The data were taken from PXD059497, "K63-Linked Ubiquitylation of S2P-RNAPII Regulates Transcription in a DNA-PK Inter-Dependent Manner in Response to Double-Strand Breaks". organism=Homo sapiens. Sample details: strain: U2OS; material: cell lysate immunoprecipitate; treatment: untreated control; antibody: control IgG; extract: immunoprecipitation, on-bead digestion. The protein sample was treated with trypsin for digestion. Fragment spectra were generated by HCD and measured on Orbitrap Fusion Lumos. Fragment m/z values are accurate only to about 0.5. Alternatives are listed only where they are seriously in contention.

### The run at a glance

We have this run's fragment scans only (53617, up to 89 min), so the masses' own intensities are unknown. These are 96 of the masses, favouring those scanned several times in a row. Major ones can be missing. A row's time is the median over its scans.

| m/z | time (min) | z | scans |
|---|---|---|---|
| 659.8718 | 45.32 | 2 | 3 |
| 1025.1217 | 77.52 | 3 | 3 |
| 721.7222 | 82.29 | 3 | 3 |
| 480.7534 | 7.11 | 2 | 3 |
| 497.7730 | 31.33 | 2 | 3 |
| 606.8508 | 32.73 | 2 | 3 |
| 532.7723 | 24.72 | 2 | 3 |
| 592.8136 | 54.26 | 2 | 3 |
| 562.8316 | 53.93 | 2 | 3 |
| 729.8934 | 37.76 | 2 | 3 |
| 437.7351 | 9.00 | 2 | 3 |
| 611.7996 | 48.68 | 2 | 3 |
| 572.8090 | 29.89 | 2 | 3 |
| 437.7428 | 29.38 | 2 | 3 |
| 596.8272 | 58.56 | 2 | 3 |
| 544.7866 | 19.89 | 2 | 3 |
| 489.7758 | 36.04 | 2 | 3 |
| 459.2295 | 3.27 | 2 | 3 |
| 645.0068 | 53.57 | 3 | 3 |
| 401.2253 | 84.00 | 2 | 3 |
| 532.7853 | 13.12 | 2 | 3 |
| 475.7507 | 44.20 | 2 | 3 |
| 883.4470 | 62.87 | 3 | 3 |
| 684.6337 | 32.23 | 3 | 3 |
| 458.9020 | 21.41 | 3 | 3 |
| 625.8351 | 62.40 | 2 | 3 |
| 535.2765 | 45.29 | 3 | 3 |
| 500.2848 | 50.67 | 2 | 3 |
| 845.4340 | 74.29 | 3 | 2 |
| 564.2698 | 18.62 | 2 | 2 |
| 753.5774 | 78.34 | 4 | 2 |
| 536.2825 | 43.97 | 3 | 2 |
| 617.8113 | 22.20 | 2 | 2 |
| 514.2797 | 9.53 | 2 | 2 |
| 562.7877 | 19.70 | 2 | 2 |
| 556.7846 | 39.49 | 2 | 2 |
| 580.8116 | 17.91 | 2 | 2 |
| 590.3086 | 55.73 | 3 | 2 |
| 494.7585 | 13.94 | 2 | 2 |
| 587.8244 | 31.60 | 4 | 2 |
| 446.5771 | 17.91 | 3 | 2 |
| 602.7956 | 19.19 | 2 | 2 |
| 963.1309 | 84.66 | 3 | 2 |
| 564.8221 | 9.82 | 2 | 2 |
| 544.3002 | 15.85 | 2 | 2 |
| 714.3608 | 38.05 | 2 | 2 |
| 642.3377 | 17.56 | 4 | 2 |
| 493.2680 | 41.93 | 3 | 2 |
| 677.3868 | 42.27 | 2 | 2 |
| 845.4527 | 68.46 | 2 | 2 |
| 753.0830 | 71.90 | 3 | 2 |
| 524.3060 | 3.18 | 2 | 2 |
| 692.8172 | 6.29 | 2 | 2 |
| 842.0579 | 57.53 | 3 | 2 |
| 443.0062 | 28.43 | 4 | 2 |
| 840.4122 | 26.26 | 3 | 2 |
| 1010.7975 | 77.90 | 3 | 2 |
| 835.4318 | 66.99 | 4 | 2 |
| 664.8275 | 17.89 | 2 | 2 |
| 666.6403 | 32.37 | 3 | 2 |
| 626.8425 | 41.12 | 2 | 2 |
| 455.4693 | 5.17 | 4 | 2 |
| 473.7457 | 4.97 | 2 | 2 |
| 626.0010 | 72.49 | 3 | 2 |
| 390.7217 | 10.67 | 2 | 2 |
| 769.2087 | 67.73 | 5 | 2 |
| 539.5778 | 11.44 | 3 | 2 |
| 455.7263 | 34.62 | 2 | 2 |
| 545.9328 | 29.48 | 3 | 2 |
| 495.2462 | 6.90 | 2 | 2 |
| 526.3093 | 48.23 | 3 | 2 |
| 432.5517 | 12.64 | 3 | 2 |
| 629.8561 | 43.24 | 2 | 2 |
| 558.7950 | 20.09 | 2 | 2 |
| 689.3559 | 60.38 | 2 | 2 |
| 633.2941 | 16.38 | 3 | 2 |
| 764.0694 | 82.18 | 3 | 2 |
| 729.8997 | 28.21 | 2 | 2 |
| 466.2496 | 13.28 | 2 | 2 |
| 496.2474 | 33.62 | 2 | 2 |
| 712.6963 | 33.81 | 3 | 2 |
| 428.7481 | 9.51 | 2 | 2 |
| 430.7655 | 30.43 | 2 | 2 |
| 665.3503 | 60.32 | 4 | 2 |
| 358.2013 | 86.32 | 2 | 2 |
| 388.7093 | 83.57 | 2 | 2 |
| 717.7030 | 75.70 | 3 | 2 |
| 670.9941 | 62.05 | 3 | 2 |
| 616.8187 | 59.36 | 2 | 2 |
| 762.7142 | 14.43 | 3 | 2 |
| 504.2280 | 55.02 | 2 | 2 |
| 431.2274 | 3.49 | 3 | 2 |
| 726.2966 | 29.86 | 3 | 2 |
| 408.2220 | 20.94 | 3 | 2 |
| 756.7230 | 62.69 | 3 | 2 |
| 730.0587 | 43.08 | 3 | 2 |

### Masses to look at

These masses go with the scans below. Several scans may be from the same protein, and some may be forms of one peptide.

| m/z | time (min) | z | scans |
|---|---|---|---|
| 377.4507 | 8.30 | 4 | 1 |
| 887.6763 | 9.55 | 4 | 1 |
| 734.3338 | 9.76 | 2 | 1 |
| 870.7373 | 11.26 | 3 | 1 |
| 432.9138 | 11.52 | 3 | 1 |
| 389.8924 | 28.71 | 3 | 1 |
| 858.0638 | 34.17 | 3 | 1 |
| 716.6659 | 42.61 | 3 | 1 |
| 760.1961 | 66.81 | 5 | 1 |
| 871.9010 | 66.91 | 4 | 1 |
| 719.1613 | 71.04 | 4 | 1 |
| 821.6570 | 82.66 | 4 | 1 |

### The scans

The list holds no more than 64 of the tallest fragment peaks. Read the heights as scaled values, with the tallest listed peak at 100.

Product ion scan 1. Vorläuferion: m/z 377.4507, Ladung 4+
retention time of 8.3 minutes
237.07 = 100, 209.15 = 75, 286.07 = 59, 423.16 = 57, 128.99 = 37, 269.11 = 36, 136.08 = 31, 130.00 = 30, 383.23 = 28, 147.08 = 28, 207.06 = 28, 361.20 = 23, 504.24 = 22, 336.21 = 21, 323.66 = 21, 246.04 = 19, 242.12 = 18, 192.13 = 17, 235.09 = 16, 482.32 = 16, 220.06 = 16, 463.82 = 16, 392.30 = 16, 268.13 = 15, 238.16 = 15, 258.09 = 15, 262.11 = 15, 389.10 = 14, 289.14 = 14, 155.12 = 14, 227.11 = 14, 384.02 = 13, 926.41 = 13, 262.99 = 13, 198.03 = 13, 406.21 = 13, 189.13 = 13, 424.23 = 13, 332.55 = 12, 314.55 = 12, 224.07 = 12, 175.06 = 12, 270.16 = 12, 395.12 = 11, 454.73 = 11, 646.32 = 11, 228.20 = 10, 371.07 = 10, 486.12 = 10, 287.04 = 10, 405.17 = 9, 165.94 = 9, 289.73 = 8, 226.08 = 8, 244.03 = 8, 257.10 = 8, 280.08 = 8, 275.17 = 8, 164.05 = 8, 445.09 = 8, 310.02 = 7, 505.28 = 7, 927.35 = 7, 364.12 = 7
Ranking:
1. ERHPGSFDVVHVK - almost certain, 99%
From: Small ribosomal subunit protein eS4, X isoform (RPS4X, P62701) (or a close relative)
Fragment ions: 147.08 (y1), 246.04 (y2), 383.23 (y3), 192.13 (y3++), 482.32 (y4), 286.07 (b2), 423.16 (b3), 289.14 (b5++), 332.55 (b6++), 926.41 (b8), 463.82 (b8++), 128.99 (y1-H2O), 268.13 (b2-H2O), 269.11 (b2-NH3), 405.17 (b3-H2O), 323.66 (b6-H2O++), 504.24 (b9-H2O++), 258.09 (a2), 395.12 (a3), 406.21 (b7++ or b3-NH3), 424.23 (b3 13C), 927.35 (b8 13C)

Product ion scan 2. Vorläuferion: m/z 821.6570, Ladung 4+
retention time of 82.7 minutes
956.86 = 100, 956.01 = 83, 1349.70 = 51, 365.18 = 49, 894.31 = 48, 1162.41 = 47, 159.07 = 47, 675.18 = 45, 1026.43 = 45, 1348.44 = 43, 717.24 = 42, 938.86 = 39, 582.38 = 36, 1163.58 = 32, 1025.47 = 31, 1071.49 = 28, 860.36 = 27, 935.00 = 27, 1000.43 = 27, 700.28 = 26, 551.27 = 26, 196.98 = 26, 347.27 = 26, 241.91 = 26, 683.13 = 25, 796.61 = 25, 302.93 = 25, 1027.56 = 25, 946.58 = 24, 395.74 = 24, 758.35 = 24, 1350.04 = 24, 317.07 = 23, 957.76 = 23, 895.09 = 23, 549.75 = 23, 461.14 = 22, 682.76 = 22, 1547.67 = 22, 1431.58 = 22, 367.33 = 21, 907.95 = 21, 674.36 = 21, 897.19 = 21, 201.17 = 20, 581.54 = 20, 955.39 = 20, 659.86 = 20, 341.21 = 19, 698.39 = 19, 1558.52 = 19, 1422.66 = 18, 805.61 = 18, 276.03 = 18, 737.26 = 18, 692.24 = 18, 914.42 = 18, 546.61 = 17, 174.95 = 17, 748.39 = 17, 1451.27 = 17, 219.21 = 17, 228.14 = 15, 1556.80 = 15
Ranking:
1. KVDKHLC[Carbamidomethyl]EEENLLQVVWHSMQDEFIR as its M+1 isotope - highly likely, 85%
From: Exocyst complex component 1 (EXOC1, Q9NV70)
Fragment ions: 174.95 (y1), 1025.47 (y8), 1162.41 (y9), 1348.44 (y10), 675.18 (y10++), 894.31 (y14++), 228.14 (b2), 748.39 (b12++), 159.07 (W immonium), 1163.58 (y9 13C)

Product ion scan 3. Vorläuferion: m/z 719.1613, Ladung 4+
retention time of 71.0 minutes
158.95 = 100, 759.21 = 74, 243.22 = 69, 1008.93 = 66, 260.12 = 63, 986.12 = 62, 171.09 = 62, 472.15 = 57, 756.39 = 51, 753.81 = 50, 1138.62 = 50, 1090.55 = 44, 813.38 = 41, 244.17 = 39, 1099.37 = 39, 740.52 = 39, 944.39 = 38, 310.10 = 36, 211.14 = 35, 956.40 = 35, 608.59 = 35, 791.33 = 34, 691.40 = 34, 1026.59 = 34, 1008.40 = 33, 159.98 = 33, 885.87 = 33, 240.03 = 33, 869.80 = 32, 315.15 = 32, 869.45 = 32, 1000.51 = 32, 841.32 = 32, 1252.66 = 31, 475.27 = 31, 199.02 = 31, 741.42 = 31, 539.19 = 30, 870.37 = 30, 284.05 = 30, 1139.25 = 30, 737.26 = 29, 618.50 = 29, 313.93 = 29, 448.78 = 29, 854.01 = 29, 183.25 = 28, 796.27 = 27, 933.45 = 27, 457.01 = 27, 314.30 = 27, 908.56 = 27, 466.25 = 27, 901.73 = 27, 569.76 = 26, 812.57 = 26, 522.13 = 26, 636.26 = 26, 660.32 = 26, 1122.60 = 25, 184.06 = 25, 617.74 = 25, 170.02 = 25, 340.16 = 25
Ranking:
1. VAIEWPGANAQLLEIDQKRPLASIIK - highly likely, 90%
From: Engulfment and cell motility protein 2 (ELMO2, Q96JJ3)
Fragment ions: 260.12 (y2), 756.39 (y13++), 812.57 (y14++), 869.45 (y15++), 933.45 (y16++), 1138.62 (y21++), 759.21 (y21+++), 171.09 (b2), 284.05 (b3), 158.95 (W immonium)

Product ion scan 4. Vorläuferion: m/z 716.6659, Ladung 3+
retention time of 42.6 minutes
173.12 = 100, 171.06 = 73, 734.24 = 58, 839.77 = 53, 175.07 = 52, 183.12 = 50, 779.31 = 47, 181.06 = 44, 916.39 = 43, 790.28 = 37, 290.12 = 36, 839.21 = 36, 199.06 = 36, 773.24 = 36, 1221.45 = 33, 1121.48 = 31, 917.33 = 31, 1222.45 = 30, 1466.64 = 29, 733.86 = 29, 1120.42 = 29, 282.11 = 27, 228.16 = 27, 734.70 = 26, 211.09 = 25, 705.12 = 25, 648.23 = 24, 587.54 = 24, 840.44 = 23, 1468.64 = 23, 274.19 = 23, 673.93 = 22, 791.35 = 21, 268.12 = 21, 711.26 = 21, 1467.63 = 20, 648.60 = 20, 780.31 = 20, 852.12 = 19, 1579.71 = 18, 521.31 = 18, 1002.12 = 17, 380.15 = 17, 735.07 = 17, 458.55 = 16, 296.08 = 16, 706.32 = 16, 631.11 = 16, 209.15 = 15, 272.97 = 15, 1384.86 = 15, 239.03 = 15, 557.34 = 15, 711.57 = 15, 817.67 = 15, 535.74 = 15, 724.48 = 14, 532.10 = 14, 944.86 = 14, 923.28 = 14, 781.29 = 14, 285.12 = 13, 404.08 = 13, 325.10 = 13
Ranking:
1. TATPTPLGGMTGFHMQTEDR - almost certain, 99%
From: Splicing factor 3B subunit 1 (SF3B1, O75533)
Fragment ions: 175.07 (y1), 290.12 (y2), 648.23 (y5), 779.31 (y6), 916.39 (y7), 1120.42 (y9), 1221.45 (y10), 705.12 (y12++), 1466.64 (y13), 734.24 (y13++), 1579.71 (y14), 790.28 (y14++), 839.21 (y15++), 173.12 (b2), 274.19 (b3), 285.12 (b6++), 780.31 (y6 13C), 917.33 (y7 13C), 1222.45 (y10 13C), 1467.63 (y13 13C)

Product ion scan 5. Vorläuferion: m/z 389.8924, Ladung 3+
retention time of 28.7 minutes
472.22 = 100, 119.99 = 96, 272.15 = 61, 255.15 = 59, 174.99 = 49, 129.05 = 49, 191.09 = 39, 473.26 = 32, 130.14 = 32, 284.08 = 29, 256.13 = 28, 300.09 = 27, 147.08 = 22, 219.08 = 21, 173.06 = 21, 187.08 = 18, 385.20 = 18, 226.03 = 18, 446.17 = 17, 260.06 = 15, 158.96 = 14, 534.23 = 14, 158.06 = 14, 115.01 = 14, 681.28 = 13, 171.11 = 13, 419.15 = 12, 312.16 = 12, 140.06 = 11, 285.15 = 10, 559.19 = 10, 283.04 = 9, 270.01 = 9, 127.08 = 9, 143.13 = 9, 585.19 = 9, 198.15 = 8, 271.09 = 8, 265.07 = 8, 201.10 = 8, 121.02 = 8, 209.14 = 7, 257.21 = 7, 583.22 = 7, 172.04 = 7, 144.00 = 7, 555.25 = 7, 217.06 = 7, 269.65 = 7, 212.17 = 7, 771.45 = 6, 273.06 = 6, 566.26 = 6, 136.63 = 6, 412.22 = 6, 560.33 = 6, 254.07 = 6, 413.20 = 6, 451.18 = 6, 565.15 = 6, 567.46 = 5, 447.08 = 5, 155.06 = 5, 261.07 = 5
Ranking:
1. GNKPWISLPR - almost certain, 98%
From: Small ribosomal subunit protein eS4, X isoform (RPS4X, P62701) (or a close relative)
Fragment ions: 174.99 (y1), 272.15 (y2), 136.63 (y2++), 385.20 (y3), 472.22 (y4), 585.19 (y5), 771.45 (y6), 300.09 (b3), 583.22 (b5), 158.06 (y1-NH3), 254.07 (y2-H2O), 155.06 (b2-NH3), 566.26 (b5-NH3), 283.04 (b3-NH3 or b5-H2O++), 158.96 (W immonium), 473.26 (y4 13C)

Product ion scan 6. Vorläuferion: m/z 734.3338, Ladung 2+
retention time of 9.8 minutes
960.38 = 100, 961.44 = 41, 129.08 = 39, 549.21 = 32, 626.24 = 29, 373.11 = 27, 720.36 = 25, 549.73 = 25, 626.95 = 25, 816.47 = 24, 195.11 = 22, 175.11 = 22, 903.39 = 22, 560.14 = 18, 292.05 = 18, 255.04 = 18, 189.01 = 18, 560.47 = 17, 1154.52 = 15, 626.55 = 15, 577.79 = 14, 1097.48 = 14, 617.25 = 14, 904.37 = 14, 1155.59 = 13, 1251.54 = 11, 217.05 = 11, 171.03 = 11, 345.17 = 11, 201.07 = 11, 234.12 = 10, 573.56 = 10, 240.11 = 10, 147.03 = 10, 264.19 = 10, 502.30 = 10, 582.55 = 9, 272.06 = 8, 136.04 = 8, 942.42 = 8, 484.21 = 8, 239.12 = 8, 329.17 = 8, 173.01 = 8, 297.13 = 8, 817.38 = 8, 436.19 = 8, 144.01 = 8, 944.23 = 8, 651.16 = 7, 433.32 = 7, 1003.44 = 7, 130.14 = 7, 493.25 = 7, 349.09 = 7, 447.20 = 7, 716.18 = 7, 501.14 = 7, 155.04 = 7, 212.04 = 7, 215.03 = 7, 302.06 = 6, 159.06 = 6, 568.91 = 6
Ranking:
1. DTPGHGSGWAETPR - almost certain, 99%
From: Splicing factor 3B subunit 1 (SF3B1, O75533)
Fragment ions: 175.11 (y1), 272.06 (y2), 373.11 (y3), 502.30 (y4), 816.47 (y7), 903.39 (y8), 960.38 (y9), 1097.48 (y10), 549.21 (y10++), 1154.52 (y11), 577.79 (y11++), 1251.54 (y12), 626.24 (y12++), 217.05 (b2), 255.04 (y2-NH3), 484.21 (y4-H2O), 942.42 (y9-H2O), 568.91 (y11-H2O++), 297.13 (b3-NH3), 189.01 (a2), 159.06 (W immonium), 817.38 (y7 13C), 904.37 (y8 13C), 961.44 (y9 13C), 1155.59 (y11 13C)

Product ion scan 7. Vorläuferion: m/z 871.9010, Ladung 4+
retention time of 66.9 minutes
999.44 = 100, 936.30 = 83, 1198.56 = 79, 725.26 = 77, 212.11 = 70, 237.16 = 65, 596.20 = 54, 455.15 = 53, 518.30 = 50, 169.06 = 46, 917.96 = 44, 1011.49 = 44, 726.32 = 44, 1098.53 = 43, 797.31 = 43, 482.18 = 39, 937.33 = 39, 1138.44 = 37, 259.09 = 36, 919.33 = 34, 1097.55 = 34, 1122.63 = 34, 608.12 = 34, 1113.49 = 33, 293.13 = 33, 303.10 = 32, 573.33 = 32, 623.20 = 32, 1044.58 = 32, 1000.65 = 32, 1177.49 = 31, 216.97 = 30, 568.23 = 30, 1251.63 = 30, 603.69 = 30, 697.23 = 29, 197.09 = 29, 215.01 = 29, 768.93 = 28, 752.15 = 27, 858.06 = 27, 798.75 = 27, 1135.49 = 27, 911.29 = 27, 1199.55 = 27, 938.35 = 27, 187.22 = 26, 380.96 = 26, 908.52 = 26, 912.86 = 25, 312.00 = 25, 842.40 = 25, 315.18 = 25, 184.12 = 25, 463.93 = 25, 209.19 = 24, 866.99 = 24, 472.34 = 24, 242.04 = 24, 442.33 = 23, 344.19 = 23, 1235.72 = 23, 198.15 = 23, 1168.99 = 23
Ranking:
1. HVSGTNEPNPVEEIFTEEYLTGEDYDSQRK as its M+1 isotope - almost certain, 98%
From: Collagen alpha-1(XI) chain (COL11A1, P12107)
Fragment ions: 303.10 (y2), 518.30 (y4), 911.29 (y7), 1097.55 (y9), 1198.56 (y10), 237.16 (b2), 380.96 (b4), 482.18 (b5), 242.04 (b5++), 596.20 (b6), 725.26 (b7), 936.30 (b9), 1113.49 (b29+++), 209.19 (a2), 697.23 (a7), 908.52 (y15-H2O++ or a9), 726.32 (b7 13C), 937.33 (b9 13C), 1199.55 (y10 13C)

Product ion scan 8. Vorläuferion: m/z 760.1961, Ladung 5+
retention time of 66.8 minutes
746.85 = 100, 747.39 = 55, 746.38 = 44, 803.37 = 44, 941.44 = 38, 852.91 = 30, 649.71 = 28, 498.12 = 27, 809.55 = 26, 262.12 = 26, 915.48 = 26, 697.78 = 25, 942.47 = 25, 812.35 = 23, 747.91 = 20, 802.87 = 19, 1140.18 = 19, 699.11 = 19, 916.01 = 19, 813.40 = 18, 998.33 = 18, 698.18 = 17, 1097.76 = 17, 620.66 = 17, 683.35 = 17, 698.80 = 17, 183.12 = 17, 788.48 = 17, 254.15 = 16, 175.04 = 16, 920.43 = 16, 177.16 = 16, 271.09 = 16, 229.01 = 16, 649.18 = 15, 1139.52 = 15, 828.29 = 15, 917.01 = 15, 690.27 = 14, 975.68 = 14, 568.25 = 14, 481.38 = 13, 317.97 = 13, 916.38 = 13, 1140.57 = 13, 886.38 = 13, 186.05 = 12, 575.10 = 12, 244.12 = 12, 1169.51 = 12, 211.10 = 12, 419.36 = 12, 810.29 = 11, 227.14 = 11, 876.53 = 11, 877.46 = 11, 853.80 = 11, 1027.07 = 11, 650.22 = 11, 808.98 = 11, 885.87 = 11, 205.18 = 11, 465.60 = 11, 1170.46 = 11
Ranking:
1. NRPLSDEELDAMFPEGYKVLPPPAGYVPIRTPAR as its M+1 isotope - highly likely, 85%
From: Splicing factor 3B subunit 1 (SF3B1, O75533)
Fragment ions: 175.04 (y1), 746.85 (y14++), 998.33 (y18++), 1027.07 (y19++), 1139.52 (y21++), 271.09 (b2), 481.38 (b4), 568.25 (b5), 683.35 (b6), 812.35 (b7), 941.44 (b8), 1169.51 (b10), 254.15 (b2-NH3), 803.37 (y15++ or y22-H2O+++), 852.91 (y23+++ or y16++), 942.47 (b8 13C), 1170.46 (b10 13C)

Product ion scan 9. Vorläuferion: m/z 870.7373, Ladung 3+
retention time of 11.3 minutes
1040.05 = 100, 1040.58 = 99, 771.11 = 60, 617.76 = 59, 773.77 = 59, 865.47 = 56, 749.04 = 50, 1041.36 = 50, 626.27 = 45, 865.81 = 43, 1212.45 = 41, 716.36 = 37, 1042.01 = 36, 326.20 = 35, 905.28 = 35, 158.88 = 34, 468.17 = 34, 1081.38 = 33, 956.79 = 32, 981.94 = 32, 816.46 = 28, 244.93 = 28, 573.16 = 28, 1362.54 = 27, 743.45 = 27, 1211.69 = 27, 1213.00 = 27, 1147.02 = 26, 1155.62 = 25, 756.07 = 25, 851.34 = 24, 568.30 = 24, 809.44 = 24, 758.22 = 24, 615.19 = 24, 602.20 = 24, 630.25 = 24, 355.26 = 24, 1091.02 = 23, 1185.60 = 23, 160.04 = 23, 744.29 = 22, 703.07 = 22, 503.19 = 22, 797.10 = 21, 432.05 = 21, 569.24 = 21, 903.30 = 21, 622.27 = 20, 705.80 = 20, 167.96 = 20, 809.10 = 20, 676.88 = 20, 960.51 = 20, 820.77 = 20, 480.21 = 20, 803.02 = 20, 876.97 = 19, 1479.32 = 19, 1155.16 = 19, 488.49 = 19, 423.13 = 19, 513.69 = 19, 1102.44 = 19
Compared with scan 6, this peptide measures about 1142.54 Da heavier. The peaks in common include scan 6's y7, y8, y9 and y12++.
Ranking:
1. WDETPKTERDTPGHGSGWAETPR - almost certain, 99%
From: Splicing factor 3B subunit 1 (SF3B1, O75533)
Fragment ions: 573.16 (y5), 816.46 (y7), 903.30 (y8), 960.51 (y9), 626.27 (y12++), 676.88 (y13++), 876.97 (y16++), 1040.05 (y19++), 1091.02 (y20++), 1155.16 (y21++), 1212.45 (y22++), 809.10 (y22+++), 630.25 (b10++), 355.26 (y3-H2O), 158.88 (W immonium)

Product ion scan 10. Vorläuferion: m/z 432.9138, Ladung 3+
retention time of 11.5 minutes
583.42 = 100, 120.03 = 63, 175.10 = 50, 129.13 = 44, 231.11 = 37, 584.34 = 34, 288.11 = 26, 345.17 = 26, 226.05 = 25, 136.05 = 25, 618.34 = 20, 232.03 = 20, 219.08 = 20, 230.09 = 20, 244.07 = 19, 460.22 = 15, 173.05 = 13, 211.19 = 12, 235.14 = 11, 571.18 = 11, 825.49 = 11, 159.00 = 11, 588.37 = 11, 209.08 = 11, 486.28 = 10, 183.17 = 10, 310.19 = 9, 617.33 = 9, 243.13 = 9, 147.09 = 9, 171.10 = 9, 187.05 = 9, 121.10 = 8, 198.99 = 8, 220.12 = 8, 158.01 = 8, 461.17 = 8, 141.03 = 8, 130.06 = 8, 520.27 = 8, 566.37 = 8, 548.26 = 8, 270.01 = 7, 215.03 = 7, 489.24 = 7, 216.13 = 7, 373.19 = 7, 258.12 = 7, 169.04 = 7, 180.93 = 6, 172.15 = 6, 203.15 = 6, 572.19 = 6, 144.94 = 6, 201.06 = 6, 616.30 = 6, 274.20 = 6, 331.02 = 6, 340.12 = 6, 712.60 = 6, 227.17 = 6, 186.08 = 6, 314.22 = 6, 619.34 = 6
Ranking:
1. KESLQLHNVTK - highly likely, 95%
From: Triadin (TRDN, Q13061)
Fragment ions: 147.09 (y1), 520.27 (y9++), 258.12 (b2), 345.17 (b3), 173.05 (b3++), 129.13 (y1-H2O), 231.11 (y4++ or y2-NH3)

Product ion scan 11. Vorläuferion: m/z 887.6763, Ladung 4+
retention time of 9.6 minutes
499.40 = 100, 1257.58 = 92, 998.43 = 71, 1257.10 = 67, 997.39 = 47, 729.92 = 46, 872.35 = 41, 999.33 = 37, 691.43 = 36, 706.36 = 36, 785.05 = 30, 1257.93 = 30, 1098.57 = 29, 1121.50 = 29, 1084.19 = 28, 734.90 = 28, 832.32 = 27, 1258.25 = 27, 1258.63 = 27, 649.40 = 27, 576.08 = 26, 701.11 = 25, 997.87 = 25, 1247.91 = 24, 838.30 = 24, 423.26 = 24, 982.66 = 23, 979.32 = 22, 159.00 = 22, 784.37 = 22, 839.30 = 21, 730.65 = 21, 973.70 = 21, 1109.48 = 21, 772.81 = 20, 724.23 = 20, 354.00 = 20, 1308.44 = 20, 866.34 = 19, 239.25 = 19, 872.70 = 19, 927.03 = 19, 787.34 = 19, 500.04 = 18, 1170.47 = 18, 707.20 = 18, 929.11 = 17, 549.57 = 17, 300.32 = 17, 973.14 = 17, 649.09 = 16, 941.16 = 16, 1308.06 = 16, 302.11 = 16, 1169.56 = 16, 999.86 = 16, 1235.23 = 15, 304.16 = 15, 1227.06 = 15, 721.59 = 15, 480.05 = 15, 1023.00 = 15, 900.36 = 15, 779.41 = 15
Ranking:
1. IWDPTPSHTPAGAATPGRGDTPGHATPGHGGATSSAR as its M+1 isotope - less likely, 35%
From: Splicing factor 3B subunit 1 (SF3B1, O75533), if the peptide is right
Fragment ions: 649.40 (y7), 706.36 (y8), 900.36 (y10), 997.39 (y11), 499.40 (y11++), 1098.57 (y12), 1169.56 (y13), 1257.10 (y28++), 300.32 (b2), 779.41 (b7-H2O), 927.03 (b19-H2O++), 159.00 (W immonium), 707.20 (y8 13C)

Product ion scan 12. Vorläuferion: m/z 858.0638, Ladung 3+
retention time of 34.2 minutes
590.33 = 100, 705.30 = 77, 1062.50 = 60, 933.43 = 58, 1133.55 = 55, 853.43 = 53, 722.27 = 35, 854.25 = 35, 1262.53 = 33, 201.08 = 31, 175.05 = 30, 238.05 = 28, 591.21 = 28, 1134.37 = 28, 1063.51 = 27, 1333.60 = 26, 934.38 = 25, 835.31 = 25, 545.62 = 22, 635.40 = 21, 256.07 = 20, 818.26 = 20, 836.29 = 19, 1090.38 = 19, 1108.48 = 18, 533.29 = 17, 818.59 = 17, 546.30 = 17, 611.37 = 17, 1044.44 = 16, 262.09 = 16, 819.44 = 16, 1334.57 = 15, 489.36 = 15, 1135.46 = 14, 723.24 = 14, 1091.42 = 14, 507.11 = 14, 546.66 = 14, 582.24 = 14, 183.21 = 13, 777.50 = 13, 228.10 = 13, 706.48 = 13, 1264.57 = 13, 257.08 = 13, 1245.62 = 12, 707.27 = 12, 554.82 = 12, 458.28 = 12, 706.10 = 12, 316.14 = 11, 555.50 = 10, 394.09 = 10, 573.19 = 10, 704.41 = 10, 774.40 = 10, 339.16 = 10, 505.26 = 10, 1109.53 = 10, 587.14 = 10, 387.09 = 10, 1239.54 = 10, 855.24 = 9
Ranking:
1. LQQHQSMPGTMAEAEDLDGGTLSR - almost certain, 99%
From: Exocyst complex component 1 (EXOC1, Q9NV70)
Fragment ions: 175.05 (y1), 262.09 (y2), 533.29 (y5), 590.33 (y6), 705.30 (y7), 818.26 (y8), 933.43 (y9), 1062.50 (y10), 1133.55 (y11), 1262.53 (y12), 1333.60 (y13), 507.11 (b4), 635.40 (b5), 722.27 (b6), 853.43 (b7), 1108.48 (b10), 554.82 (b10++), 1239.54 (b11), 458.28 (y4-H2O), 1044.44 (y10-H2O), 704.41 (b6-H2O), 835.31 (b7-H2O), 1090.38 (b10-H2O or b21-H2O++), 591.21 (y6 13C), 706.10 (y7 13C), 723.24 (b6 13C), 854.25 (b7 13C), 1063.51 (y10 13C), 1109.53 (b10 13C), 1134.37 (y11 13C), 1334.57 (y13 13C)

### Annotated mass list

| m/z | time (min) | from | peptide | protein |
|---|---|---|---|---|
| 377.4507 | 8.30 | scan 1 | ERHPGSFDVVHVK | RPS4X (or a close relative) |
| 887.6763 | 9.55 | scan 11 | IWDPTPSHTPAGAATPGRGDTPGHATPGHGGATSSAR as its M+1 isotope (only a guess) | SF3B1, if the peptide is right |
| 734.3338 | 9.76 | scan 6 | DTPGHGSGWAETPR | SF3B1 |
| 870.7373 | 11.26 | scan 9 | WDETPKTERDTPGHGSGWAETPR | SF3B1 |
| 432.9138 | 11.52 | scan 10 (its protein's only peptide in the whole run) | KESLQLHNVTK | TRDN (rests on one peptide) |
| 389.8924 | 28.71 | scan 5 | GNKPWISLPR | RPS4X (or a close relative) |
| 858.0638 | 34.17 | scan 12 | LQQHQSMPGTMAEAEDLDGGTLSR | EXOC1 |
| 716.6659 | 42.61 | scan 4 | TATPTPLGGMTGFHMQTEDR | SF3B1 |
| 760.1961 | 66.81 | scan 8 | NRPLSDEELDAMFPEGYKVLPPPAGYVPIRTPAR as its M+1 isotope | SF3B1 |
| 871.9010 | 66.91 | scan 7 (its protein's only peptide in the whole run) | HVSGTNEPNPVEEIFTEEYLTGEDYDSQRK as its M+1 isotope | COL11A1 (rests on one peptide) |
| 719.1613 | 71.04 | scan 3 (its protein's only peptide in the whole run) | VAIEWPGANAQLLEIDQKRPLASIIK | ELMO2 (rests on one peptide) |
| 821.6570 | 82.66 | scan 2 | KVDKHLC[Carbamidomethyl]EEENLLQVVWHSMQDEFIR as its M+1 isotope | EXOC1 |

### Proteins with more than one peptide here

- Scans 1 and 5: 2 peptides of Small ribosomal subunit protein eS4, X isoform (RPS4X, P62701). These scans cover residues 199-211 and 231-240 of its 263 residues. Each could also come from a close relative.
- Scans 2 and 12: 2 peptides of Exocyst complex component 1 (EXOC1, Q9NV70). These scans cover residues 539-562 and 831-856 of its 894 residues.
- Scans 4, 6, 8 and 9: 4 peptides of Splicing factor 3B subunit 1 (SF3B1, O75533). These scans cover residues 293-315, 396-429 and 432-451 of its 1304 residues. Scan 11 may belong here too.